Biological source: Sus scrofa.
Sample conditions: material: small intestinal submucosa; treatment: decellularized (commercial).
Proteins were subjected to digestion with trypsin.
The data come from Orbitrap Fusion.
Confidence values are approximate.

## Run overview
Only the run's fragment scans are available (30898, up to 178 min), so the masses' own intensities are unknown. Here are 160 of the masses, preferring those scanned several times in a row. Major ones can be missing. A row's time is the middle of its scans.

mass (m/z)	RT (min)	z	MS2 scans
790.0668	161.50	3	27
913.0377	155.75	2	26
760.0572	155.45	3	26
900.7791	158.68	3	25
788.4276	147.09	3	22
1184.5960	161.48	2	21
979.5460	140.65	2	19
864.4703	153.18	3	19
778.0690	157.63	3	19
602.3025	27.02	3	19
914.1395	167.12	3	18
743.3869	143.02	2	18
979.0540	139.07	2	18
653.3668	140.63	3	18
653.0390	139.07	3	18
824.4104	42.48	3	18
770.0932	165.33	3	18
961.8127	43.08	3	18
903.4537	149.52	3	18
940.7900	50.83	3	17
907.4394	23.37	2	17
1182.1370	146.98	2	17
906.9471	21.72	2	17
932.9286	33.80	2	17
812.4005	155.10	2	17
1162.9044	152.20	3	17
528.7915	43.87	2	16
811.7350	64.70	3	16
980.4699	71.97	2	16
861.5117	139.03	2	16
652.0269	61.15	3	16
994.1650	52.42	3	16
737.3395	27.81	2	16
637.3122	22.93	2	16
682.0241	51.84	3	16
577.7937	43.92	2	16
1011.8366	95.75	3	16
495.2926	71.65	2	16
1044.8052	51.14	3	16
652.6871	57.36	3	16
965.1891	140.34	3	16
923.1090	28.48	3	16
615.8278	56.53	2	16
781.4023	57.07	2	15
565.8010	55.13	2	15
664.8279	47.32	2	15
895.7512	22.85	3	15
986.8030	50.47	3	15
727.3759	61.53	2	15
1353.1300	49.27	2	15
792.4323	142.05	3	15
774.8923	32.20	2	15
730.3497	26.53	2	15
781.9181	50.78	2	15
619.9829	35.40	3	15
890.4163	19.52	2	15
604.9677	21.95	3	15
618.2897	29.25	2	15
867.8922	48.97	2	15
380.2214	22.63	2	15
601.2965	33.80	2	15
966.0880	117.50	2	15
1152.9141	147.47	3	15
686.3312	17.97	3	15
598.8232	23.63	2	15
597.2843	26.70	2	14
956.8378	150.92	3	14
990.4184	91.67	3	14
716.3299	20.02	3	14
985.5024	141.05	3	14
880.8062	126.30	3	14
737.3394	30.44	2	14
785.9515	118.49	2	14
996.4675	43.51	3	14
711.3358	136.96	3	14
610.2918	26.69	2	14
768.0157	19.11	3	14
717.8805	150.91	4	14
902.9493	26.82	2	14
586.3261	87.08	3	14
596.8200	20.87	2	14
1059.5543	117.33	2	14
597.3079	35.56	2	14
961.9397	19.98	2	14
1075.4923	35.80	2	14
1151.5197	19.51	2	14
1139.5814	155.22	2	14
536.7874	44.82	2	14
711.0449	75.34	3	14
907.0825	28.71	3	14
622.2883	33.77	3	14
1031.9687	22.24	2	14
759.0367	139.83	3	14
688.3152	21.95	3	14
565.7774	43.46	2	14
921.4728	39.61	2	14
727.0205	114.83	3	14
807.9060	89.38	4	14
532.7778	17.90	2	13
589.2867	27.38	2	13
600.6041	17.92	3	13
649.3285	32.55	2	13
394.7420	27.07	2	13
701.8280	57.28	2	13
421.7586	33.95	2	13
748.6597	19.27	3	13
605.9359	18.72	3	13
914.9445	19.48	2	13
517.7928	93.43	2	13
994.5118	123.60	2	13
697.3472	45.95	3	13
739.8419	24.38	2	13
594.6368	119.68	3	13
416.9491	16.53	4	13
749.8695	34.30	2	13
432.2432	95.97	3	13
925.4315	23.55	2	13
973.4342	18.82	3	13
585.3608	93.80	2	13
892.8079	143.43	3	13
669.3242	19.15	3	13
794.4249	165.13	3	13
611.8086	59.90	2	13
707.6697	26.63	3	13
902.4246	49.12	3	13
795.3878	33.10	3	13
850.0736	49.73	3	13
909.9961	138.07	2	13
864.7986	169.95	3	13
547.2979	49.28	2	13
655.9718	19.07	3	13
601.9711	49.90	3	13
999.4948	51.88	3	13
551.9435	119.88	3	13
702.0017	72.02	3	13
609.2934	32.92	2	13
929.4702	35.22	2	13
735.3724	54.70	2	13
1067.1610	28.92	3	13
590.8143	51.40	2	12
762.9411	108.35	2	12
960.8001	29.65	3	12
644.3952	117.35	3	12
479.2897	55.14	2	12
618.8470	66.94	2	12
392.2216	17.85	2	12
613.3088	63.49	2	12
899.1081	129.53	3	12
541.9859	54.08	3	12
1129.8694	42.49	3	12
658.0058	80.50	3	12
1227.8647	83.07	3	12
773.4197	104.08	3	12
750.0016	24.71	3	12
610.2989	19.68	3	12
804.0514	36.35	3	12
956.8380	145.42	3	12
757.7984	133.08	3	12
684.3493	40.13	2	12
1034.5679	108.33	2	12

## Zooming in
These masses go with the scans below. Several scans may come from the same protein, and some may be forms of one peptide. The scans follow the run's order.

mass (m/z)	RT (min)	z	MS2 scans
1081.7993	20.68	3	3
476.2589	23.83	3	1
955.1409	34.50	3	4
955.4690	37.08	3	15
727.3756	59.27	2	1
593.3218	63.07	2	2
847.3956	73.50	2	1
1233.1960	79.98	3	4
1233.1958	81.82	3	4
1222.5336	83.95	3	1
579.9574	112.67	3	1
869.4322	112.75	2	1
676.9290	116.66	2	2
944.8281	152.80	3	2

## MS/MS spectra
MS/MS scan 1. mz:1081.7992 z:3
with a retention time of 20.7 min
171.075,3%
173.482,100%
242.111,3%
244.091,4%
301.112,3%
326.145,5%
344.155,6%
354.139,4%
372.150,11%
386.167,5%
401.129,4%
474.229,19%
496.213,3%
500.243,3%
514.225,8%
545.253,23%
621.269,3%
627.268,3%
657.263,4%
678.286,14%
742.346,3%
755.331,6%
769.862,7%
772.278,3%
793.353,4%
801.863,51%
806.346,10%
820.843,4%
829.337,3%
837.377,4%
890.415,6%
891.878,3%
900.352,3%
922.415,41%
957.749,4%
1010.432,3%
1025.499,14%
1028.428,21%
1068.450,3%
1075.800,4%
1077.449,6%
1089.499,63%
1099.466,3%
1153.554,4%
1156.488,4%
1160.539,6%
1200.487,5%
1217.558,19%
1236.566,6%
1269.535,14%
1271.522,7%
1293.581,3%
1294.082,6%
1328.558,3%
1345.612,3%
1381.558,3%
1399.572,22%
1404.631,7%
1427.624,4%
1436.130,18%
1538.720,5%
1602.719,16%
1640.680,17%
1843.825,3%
Fragment assignments: no ion series assigned
Best hit: unknown

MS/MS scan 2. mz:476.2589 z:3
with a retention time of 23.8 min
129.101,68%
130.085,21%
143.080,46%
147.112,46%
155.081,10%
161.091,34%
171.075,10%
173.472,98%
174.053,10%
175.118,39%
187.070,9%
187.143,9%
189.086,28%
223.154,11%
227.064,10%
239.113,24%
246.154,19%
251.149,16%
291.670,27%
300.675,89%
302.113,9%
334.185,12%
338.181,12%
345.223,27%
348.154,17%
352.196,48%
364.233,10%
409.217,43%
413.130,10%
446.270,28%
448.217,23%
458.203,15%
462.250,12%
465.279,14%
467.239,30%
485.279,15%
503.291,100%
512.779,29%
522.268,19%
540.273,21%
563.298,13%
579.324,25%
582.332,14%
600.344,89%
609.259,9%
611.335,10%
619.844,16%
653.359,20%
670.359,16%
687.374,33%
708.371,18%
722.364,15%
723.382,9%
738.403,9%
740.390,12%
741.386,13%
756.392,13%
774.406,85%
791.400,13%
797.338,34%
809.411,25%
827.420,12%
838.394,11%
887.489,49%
Fragment assignments:
503.291,y(5)
600.344,y(6)
300.675,y(6)(2+)
774.406,y(8)
887.489,y(9)
352.196,ITH internal
175.118,y(1)
161.091,a(2)
687.374,y(7)
512.779,y(10)(2+)
189.086,b(2)
446.270,y(4)
345.223,y(3)
291.670,y(6)-H2O(2+)
809.411,b(8)-H2O
239.113,TH internal
540.273,b(5)
653.359,b(6)
522.268,b(5)-H2O
246.154,y(2)
619.844,y(12)(2+)
251.149,HI internal
485.279,y(5)-H2O
582.332,y(6)-H2O
465.279,ITHI internal
756.392,y(8)-H2O
563.298,y(11)(2+)
740.390,b(7)
334.185,ITH-H2O internal
827.420,b(8)
338.181,HIS internal
223.154,HI-CO internal
611.335,y(12)-NH3(2+)
155.081,PG internal
171.075,b(2)-H2O
Best hit: STITHISSPGTVAR (firm, 99%)

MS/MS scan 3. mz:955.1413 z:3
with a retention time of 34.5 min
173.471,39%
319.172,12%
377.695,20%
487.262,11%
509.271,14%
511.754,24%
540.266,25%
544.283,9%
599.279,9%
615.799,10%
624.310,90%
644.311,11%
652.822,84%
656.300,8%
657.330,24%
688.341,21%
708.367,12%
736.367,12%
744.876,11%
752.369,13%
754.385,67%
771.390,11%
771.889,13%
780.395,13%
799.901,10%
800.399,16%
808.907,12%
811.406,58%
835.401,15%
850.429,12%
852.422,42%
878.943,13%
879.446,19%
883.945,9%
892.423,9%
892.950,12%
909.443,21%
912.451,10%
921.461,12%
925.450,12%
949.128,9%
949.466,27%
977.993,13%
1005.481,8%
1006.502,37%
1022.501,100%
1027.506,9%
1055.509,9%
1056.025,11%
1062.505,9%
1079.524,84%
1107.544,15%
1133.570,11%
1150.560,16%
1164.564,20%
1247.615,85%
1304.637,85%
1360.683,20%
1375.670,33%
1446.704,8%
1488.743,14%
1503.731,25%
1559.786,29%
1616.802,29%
Fragment assignments:
624.310,b(10)(2+)
1304.637,y(10)
1247.615,b(10)
652.822,y(10)(2+)
811.406,PELWVW internal
1375.670,y(11)
1616.802,y(13)
1559.786,b(13)
949.466,parent-NH3(3+)
1503.731,y(12)
688.341,y(11)(2+)
1360.683,b(11)
800.399,y(13)-NH3(2+)
1488.743,b(12)
780.395,b(13)(2+)
752.369,y(12)(2+)
771.889,b(13)-NH3(2+)
921.461,y(22)(3+)
736.367,b(12)-NH3(2+)
808.907,y(13)(2+)
744.876,b(12)(2+)
771.390,b(13)-H2O(2+)
644.311,y(10)-NH3(2+)
799.901,y(13)-H2O(2+)
615.799,b(10)-NH3(2+)
949.128,parent-H2O(3+)
Best hit: TRVTLEEC(cm)EKIQAFDPELWVWGR (tentative, 60%)

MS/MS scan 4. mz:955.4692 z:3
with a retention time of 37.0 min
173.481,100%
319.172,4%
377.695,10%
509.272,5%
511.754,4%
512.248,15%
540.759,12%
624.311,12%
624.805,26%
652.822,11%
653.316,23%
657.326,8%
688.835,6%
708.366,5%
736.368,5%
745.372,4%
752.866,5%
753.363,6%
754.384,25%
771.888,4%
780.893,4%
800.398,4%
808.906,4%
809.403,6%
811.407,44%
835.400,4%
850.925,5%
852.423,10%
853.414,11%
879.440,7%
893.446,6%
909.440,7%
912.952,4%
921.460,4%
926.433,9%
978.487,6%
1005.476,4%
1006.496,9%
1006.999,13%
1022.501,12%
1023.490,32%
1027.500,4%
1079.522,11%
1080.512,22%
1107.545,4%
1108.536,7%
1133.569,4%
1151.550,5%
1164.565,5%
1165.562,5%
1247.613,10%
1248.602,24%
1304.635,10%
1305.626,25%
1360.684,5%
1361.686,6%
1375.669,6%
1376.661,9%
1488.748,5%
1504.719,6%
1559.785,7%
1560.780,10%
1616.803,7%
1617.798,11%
Fragment assignments: no ion series assigned
Best hit: no confident match

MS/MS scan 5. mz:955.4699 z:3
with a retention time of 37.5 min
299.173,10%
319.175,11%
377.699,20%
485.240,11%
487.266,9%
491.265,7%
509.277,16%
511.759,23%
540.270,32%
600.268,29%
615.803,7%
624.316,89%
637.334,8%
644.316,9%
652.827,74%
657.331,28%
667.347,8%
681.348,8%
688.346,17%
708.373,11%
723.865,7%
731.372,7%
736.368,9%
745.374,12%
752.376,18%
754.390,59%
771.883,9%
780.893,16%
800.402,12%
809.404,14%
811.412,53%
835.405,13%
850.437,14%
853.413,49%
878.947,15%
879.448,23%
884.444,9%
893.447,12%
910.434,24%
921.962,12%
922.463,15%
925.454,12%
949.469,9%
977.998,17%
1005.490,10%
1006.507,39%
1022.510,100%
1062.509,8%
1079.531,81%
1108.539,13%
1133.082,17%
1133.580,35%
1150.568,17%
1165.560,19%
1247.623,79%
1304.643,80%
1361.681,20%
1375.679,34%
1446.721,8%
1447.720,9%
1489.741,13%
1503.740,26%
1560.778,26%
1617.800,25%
Fragment assignments: no ion series assigned
Best hit: unidentified

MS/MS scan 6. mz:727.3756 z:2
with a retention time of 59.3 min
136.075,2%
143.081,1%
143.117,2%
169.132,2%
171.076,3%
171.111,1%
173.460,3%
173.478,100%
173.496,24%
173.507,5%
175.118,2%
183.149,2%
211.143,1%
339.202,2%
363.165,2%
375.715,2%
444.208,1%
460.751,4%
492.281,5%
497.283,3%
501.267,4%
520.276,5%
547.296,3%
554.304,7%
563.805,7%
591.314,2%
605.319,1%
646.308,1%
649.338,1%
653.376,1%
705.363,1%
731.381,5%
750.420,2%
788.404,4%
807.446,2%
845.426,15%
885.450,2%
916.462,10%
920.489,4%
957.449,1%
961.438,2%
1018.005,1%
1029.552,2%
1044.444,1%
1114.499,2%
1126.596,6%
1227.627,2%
Fragment assignments:
845.426,y(8)
916.462,y(9)
563.805,y(11)(2+)
1126.596,y(11)
520.276,b(5)-H2O
731.381,y(6)
788.404,y(7)
547.296,y(4)
175.118,y(1)
591.314,b(6)-H2O
1029.552,y(10)
339.202,PLAG internal
605.319,y(12)-H2O(2+)
705.363,b(8)-H2O
Best hit: EPTPLAGGPSPFQR (firm, 99%)

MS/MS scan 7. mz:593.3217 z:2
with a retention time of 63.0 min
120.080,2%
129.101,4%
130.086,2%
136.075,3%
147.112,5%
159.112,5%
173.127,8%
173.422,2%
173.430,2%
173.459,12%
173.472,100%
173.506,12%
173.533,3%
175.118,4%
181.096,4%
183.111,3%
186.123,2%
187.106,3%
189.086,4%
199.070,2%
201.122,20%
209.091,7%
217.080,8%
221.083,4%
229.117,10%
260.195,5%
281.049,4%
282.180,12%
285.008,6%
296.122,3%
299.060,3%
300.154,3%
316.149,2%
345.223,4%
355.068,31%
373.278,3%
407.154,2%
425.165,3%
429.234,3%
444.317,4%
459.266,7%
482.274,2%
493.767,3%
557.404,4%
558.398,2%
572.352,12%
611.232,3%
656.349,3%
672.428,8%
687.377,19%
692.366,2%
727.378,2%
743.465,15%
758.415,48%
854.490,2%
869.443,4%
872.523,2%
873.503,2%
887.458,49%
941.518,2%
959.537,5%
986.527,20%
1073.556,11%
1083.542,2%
Fragment assignments:
743.465,y(7)
672.428,y(6)
209.091,b(2)-H2O
959.537,y(9)
260.195,y(2)
147.112,y(1)
557.404,y(5)
129.101,y(1)-H2O
444.317,y(4)
425.165,b(4)-H2O
296.122,b(3)-H2O
373.278,y(3)
611.232,b(6)-H2O
941.518,y(9)-H2O
130.086,y(1)-NH3
872.523,y(8)
854.490,y(8)-H2O
Best hit: EPSEADIALLK (good, 90%)

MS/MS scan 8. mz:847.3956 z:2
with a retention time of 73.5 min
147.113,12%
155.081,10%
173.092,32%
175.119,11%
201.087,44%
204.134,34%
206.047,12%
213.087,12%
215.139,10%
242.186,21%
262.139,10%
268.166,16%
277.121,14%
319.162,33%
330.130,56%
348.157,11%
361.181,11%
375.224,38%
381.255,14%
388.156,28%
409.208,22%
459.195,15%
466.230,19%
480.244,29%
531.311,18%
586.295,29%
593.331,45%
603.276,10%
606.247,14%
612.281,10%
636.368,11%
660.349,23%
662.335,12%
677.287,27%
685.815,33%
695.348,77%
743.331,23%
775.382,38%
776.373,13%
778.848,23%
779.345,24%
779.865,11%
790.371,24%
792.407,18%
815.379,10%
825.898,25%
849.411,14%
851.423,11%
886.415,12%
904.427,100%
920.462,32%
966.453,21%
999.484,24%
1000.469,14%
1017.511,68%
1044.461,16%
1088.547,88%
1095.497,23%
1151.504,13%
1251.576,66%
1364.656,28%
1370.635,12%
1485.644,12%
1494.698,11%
Fragment assignments:
904.427,y(8)
1088.547,y(10)
1017.511,y(9)
1251.576,y(11)
330.130,b(3)
201.087,b(2)
775.382,y(7)
375.224,y(3)
173.092,a(2)
1364.656,y(12)
677.287,b(6)
790.371,b(7)
660.349,y(6)
531.311,y(5)
277.121,LM(diox) internal
606.247,b(5)
147.113,y(1)
886.415,y(8)-H2O
348.157,LM(diox)A internal
262.139,y(2)
Best hit: AEELM(diox)AIEDEGVLDK (good, 90%)

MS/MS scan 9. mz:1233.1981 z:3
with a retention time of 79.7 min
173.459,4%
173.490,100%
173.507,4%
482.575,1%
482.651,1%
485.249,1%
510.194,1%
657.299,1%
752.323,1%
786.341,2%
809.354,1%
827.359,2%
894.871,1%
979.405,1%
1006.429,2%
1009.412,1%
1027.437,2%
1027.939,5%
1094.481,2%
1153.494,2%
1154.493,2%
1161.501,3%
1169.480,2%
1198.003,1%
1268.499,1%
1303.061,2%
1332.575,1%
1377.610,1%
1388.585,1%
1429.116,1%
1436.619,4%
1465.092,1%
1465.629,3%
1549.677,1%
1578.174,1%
Fragment assignments:
1154.493,y(9) isotope
1153.494,y(9)
827.359,b(10)
1006.429,y(8)
1027.437,y(19)(2+)
786.341,y(6)
1094.481,b(13)
485.249,y(3)
657.299,y(5)
1268.499,y(10)
752.323,b(9)-H2O
1377.610,b(16)
809.354,b(10)-H2O
Best hit: GSQGSQGPAGPP(ox)GP(ox)P(ox)GP(ox)PGP(ox)PGPSGGGYDFGYEGDFYR (speculative, 10%); alternatively GSQGSQGPAGP(ox)PGP(ox)P(ox)GPP(ox)GP(ox)PGPSGGGYDFGYEGDFYR (speculative, 10%); alternatively GSQGSQGPAGP(ox)PGP(ox)P(ox)GP(ox)PGPP(ox)GPSGGGYDFGYEGDFYR (speculative, 10%)

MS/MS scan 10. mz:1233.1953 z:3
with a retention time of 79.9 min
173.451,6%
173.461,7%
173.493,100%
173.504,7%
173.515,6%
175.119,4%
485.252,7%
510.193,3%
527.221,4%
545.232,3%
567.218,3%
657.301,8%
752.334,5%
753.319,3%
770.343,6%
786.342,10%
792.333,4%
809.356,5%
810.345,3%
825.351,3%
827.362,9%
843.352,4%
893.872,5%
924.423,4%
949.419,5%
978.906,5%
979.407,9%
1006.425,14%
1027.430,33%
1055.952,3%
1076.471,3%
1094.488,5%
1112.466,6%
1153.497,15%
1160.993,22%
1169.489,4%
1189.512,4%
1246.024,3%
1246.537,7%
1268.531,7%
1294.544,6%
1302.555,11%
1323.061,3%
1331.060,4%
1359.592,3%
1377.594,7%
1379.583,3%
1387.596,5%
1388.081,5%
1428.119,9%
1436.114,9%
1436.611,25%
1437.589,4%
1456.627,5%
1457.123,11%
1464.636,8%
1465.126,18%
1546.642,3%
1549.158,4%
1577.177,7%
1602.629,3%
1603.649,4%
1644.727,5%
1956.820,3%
Fragment assignments:
1027.430,y(19)(2+)
1436.611,y(28)(2+) isotope
1160.993,y(22)(2+)
1465.126,y(29)(2+) isotope
1153.497,y(9)
1006.425,y(8)
1302.555,y(25)(2+)
786.342,y(6)
1436.114,y(28)(2+)
979.407,y(18)(2+) isotope
827.362,b(10)
657.301,y(5)
1464.636,y(29)(2+)
1577.177,y(32)(2+)
1268.531,y(10)
485.252,y(3)
1377.594,b(16)
1112.466,y(21)(2+)
770.343,b(9)
1387.596,y(27)(2+)
893.872,y(16)(2+)
809.356,b(10)-H2O
752.334,b(9)-H2O
1644.727,b(19)
1094.488,b(13)
949.419,y(7)
978.906,y(18)(2+)
1456.627,b(17)-H2O
527.221,b(6)-H2O
175.119,y(1)
1189.512,y(23)(2+)
924.423,b(11)
1331.060,y(26)(2+)
810.345,b(10)-NH3
1055.952,y(20)(2+)
1246.024,y(24)(2+)
1076.471,b(13)-H2O
1359.592,b(16)-H2O
545.232,b(6)
1602.629,y(14)
1956.820,y(18)
753.319,b(9)-NH3
Best hit: GSQGSQGPAGPP(ox)GP(ox)P(ox)GPP(ox)GPP(ox)GPSGGGYDFGYEGDFYR (fair, 70%)

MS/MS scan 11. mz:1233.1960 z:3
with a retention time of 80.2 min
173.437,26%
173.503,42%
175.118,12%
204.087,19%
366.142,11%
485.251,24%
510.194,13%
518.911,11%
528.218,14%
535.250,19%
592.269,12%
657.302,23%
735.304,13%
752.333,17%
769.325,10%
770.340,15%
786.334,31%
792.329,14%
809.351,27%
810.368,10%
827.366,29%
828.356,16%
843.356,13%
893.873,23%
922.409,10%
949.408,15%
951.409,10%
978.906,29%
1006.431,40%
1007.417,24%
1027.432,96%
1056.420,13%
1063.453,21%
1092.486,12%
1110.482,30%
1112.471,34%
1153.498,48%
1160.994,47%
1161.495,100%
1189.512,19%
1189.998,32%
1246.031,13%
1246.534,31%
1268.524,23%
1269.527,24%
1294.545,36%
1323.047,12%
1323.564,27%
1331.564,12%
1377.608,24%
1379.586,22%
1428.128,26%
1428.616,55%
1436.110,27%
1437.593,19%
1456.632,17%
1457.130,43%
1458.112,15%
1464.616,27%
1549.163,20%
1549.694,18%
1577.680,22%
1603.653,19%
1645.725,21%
Fragment assignments:
1161.495,y(22)(2+) isotope
1027.432,y(19)(2+)
1153.498,y(9)
1160.994,y(22)(2+)
1006.431,y(8)
1294.545,y(25)(2+)
1112.471,y(21)(2+)
786.334,y(6)
1246.534,y(24)(2+) isotope
1110.482,b(13)
827.366,b(10)
978.906,y(18)(2+)
809.351,b(10)-H2O
1436.110,y(28)(2+)
1464.616,y(29)(2+)
1269.527,y(10) isotope
1377.608,b(16)
485.251,y(3)
893.873,y(16)(2+)
657.302,y(5)
1268.524,y(10)
1379.586,y(27)(2+)
535.250,P(ox)GPP(ox)GP internal
1189.512,y(23)(2+)
752.333,b(9)-H2O
1456.632,b(17)-H2O
949.408,y(7)
770.340,b(9)
1246.031,y(24)(2+)
175.118,y(1)
1092.486,b(13)-H2O
1323.047,y(26)(2+)
769.325,y(6)-NH3
922.409,b(11)-H2O
Best hit: GSQGSQGPAGP(ox)P(ox)GPP(ox)GPP(ox)GPP(ox)GPSGGGYDFGYEGDFYR (fair, 70%)

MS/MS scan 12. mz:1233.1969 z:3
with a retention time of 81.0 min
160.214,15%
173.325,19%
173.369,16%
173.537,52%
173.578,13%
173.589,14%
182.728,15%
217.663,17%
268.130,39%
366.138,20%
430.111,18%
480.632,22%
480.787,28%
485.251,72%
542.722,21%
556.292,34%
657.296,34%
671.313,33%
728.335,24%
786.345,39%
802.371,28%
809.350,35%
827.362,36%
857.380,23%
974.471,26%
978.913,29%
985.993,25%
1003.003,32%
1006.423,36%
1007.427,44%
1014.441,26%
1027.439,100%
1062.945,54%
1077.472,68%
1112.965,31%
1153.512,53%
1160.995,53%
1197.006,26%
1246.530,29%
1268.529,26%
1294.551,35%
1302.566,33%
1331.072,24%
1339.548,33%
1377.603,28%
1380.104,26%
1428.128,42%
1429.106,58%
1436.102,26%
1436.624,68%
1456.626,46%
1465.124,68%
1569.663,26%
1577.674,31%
Fragment assignments:
1027.439,y(19)(2+)
485.251,y(3)
1077.472,b(13)-NH3
1153.512,y(9)
1160.995,y(22)(2+)
1007.427,y(8) isotope
786.345,y(6)
268.130,GPP(ox) internal
1006.423,y(8)
827.362,b(10)
809.350,b(10)-H2O
657.296,y(5)
1302.566,y(25)(2+)
978.913,y(18)(2+)
1377.603,b(16)
1268.529,y(10)
1569.663,b(18)-H2O
1436.102,y(28)(2+)
1331.072,y(26)(2+)
Best hit: GSQGSQGPAGPP(ox)GP(ox)P(ox)GP(ox)PGPP(ox)GPSGGGYDFGYEGDFYR (speculative, 35%)

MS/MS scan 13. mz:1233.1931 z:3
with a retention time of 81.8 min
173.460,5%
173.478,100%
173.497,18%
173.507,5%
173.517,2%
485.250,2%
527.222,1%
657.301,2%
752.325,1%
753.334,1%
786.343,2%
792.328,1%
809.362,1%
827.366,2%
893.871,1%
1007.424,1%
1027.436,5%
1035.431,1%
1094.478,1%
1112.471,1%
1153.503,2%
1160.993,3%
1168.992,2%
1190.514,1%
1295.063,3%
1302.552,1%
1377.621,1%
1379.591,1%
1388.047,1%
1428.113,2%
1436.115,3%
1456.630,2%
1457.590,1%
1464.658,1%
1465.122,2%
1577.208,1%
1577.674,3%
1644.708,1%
Fragment assignments:
1436.115,y(28)(2+)
485.250,y(3)
786.343,y(6)
657.301,y(5)
1153.503,y(9)
827.366,b(10)
1168.992,y(22)(2+)
809.362,b(10)-H2O
1112.471,y(21)(2+)
1302.552,y(25)(2+)
1035.431,y(19)(2+)
527.222,b(6)-H2O
893.871,y(16)(2+)
1190.514,b(14)-NH3
Best hit: GSQGSQGPAGPP(ox)GP(ox)PGP(ox)PGP(ox)P(ox)GPSGGGYDFGYEGDFYR (speculative, 20%); alternatively GSQGSQGPAGP(ox)PGP(ox)PGP(ox)PGP(ox)P(ox)GPSGGGYDFGYEGDFYR (speculative, 5%)

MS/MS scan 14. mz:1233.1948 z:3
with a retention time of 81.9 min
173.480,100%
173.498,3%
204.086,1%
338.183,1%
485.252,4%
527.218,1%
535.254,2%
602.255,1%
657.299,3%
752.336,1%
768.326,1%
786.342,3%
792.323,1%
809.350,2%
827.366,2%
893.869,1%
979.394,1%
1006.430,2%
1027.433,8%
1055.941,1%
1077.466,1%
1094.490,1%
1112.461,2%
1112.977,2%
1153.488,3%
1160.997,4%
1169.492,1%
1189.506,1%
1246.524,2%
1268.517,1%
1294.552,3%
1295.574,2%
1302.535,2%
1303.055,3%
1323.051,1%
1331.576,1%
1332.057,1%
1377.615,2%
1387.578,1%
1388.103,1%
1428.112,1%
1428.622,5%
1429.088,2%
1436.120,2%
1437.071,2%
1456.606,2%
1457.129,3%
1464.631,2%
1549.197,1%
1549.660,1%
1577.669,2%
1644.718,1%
Fragment assignments:
1027.433,y(19)(2+)
485.252,y(3)
1160.997,y(22)(2+)
1153.488,y(9)
657.299,y(5)
786.342,y(6)
1436.120,y(28)(2+)
1006.430,y(8)
827.366,b(10)
1302.535,y(25)(2+)
809.350,b(10)-H2O
1377.615,b(16)
1464.631,y(29)(2+)
1112.461,y(21)(2+)
535.254,P(ox)GPP(ox)GP internal
1094.490,b(13)
752.336,b(9)-H2O
1387.578,y(27)(2+)
1268.517,y(10)
1644.718,b(19)
1189.506,y(23)(2+)
527.218,b(6)-H2O
893.869,y(16)(2+)
1055.941,y(20)(2+)
1077.466,b(13)-NH3
768.326,y(6)-H2O
338.183,y(2)
602.255,b(7)
Best hit: GSQGSQGPAGPP(ox)GP(ox)P(ox)GPP(ox)GPP(ox)GPSGGGYDFGYEGDFYR (speculative, 30%)

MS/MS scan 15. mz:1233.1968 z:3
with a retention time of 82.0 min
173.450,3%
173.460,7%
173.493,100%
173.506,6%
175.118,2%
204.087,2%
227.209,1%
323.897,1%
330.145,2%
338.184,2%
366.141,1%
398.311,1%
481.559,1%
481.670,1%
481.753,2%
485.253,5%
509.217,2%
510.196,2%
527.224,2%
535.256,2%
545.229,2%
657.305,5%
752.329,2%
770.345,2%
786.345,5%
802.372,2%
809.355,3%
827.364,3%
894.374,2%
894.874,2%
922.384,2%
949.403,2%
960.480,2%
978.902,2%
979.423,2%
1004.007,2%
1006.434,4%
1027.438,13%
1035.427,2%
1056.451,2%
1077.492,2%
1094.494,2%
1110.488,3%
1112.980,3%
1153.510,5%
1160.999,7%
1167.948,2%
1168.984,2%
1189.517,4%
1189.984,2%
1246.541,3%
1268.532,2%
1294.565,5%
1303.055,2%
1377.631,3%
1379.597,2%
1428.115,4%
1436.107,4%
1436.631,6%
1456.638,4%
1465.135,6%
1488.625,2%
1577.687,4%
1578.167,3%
Fragment assignments:
1027.438,y(19)(2+)
1160.999,y(22)(2+)
1153.510,y(9)
786.345,b(9)
657.305,y(5)
1294.565,y(25)(2+)
485.253,y(3)
1456.638,y(29)(2+)
1006.434,y(8)
1428.115,y(28)(2+)
1189.517,y(23)(2+)
1110.488,b(13)
1377.631,b(16)
1488.625,y(12)
1379.597,y(27)(2+)
922.384,y(17)(2+)
1268.532,y(10)
175.118,y(1)
949.403,y(7)
545.229,b(6)
535.256,PP(ox)GP(ox)PG internal
527.224,b(6)-H2O
978.902,y(18)(2+)
338.184,y(2)
330.145,b(4)
Best hit: GSQGSQGP(ox)AGPP(ox)GP(ox)PGPP(ox)GPP(ox)GPSGGGYDFGYEGDFYR (speculative, 30%); alternatively GSQGSQGPAGP(ox)P(ox)GP(ox)PGPPGP(ox)P(ox)GPSGGGYDFGYEGDFYR (speculative, 25%); alternatively GSQGSQGPAGPP(ox)GP(ox)P(ox)GPPGP(ox)P(ox)GPSGGGYDFGYEGDFYR (speculative, 10%)

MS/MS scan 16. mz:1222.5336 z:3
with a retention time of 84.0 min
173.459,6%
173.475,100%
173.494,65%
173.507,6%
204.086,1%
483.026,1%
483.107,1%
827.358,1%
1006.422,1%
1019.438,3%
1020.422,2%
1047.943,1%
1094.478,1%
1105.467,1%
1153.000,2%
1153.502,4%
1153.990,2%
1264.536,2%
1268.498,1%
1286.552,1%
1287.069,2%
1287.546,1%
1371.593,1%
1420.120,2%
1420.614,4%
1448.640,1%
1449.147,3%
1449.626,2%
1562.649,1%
Fragment assignments:
1420.614,y(28)(2+) isotope
1153.502,y(9)
1449.147,y(29)(2+) isotope
1019.438,y(19)(2+)
1420.120,y(28)(2+)
1153.000,y(22)(2+)
1020.422,b(12)-NH3
1371.593,y(27)(2+)
827.358,b(10)
1287.546,b(15)-NH3
1448.640,y(29)(2+)
1286.552,y(25)(2+)
1006.422,y(8)
1268.498,y(10)
1094.478,b(13)
1047.943,y(20)(2+)
Best hit: GSQGSQGPAGPP(ox)GPP(ox)GPP(ox)GPPGPSGGGYDFGYEGDFYR (speculative, 30%)

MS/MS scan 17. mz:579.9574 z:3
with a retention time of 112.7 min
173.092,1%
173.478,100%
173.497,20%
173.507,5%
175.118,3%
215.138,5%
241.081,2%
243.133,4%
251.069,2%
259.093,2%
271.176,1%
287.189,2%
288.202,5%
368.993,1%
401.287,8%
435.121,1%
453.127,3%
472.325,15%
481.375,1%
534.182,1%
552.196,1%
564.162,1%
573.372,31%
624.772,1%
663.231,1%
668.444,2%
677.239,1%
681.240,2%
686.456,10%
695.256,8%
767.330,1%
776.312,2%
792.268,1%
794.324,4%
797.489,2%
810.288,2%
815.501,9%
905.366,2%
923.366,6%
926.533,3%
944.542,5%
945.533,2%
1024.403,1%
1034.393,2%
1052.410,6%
Fragment assignments:
573.372,y(5)
472.325,y(4)
686.456,y(6)
815.501,y(7)
695.256,b(6)
401.287,y(3)
1052.410,b(9)
923.366,b(8)
215.138,a(2)
288.202,y(2)
944.542,y(8)
794.324,b(7)
243.133,b(2)
926.533,y(8)-H2O
453.127,SM(diox)SD internal
175.118,y(1)
776.312,b(7)-H2O
1034.393,b(9)-H2O
797.489,y(7)-H2O
251.069,SM(diox) internal
287.189,y(5)(2+)
259.093,EE internal
668.444,y(6)-H2O
241.081,EE-H2O internal
677.239,b(6)-H2O
271.176,y(2)-NH3
173.092,TA internal
Best hit: LESM(diox)SDVEELTALLR (good, 85%)

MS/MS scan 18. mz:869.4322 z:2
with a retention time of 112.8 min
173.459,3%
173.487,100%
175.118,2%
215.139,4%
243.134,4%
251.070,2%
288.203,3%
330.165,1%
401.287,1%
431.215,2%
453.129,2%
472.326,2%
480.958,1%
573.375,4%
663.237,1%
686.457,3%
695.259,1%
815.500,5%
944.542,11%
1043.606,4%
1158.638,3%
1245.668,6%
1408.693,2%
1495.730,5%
Same neutral mass as scan 17, in a different charge state and at about the same time. Shared peaks include that scan's y(1), y(2), y(3), y(4), y(5), y(6), y(7) and y(8).
Fragment assignments:
944.542,y(8)
1245.668,y(11)
1495.730,y(13)
815.500,y(7)
573.375,y(5)
215.139,a(2)
1043.606,y(9)
243.134,b(2)
288.203,y(2)
686.457,y(6)
1158.638,y(10)
453.129,SM(diox)SD internal
472.326,y(4)
1408.693,y(12)
175.118,y(1)
401.287,y(3)
695.259,b(6)
330.165,b(3)
Best hit: LESM(diox)SDVEELTALLR (good, 90%)

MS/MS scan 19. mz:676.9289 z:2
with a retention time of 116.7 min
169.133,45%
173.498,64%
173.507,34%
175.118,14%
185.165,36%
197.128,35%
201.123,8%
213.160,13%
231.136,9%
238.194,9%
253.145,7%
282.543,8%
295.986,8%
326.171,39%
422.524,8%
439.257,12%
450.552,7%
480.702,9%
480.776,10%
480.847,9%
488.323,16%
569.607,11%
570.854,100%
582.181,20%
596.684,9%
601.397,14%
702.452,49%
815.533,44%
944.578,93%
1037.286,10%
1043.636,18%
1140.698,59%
Fragment assignments:
570.854,y(10)(2+)
944.578,y(8)
1140.698,y(10)
702.452,y(6)
169.133,VP-CO internal
815.533,y(7)
326.171,PVE internal
185.165,a(2)
197.128,VP internal
1043.636,y(9)
488.323,y(4)
601.397,y(5)
175.118,y(1)
213.160,b(2)
439.257,PVEI internal
201.123,IS internal
Best hit: IVPVEITISLLR (firm, 99%)

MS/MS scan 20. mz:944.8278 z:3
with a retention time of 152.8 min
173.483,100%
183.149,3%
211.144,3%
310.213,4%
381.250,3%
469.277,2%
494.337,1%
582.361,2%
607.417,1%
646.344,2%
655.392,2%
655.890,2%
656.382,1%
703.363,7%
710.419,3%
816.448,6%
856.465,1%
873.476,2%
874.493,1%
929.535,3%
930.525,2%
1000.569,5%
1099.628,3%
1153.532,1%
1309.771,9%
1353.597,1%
Fragment assignments:
1309.771,y(12)
703.363,y(6)
816.448,y(7)
1000.569,y(9)
310.213,PLV internal
381.250,GIPL internal
710.419,b(6)
929.535,y(8)
1099.628,y(10)
655.890,y(12)(2+) isotope
873.476,b(7)
655.392,y(12)(2+)
582.361,b(5)
469.277,b(4)
646.344,y(5)
494.337,PLVAI internal
607.417,PLVAII internal
1353.597,b(11)
1153.532,b(9)
856.465,b(7)-NH3
Best hit: LLNQLQYC(triox)EEAGIPLVAIIGEQELK (good, 85%)

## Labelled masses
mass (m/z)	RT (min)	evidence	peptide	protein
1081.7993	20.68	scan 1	unknown	-
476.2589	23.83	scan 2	STITHISSPGTVAR	Smoothelin (A0A8D0QDF3)
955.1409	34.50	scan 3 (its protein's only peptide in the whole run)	TRVTLEEC(cm)EKIQAFDPELWVWGR (uncertain)	Speedy protein E4 (A0A8D0U6G4), if the peptide is right (rests on one peptide)
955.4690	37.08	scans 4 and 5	unknown	-
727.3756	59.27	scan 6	EPTPLAGGPSPFQR	Smoothelin (A0A8D0QDF3)
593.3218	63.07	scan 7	EPSEADIALLK	PLG
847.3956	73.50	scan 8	AEELM(diox)AIEDEGVLDK	Smoothelin (A0A8D0QDF3)
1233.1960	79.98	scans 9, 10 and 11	GSQGSQGPAGPP(ox)GP(ox)P(ox)GPP(ox)GPP(ox)GPSGGGYDFGYEGDFYR (uncertain)	COL1A2, if the peptide is right
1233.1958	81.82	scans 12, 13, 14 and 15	GSQGSQGPAGPP(ox)GP(ox)P(ox)GP(ox)PGPP(ox)GPSGGGYDFGYEGDFYR (only a guess)	COL1A2, if the peptide is right
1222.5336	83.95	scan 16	GSQGSQGPAGPP(ox)GPP(ox)GPP(ox)GPPGPSGGGYDFGYEGDFYR (only a guess)	COL1A2, if the peptide is right
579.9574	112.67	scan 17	LESM(diox)SDVEELTALLR	Smoothelin (A0A8D0QDF3)
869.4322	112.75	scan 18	LESM(diox)SDVEELTALLR	Smoothelin (A0A8D0QDF3)
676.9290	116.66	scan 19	IVPVEITISLLR	CMPK1
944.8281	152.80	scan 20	LLNQLQYC(triox)EEAGIPLVAIIGEQELK	HARS1

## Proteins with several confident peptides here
- Scans 2, 6, 8, 17 and 18: 4 peptides of Smoothelin (A0A8D0QDF3). These scans cover residues 86-100, 313-326, 505-518 and 578-592 of its 943 residues.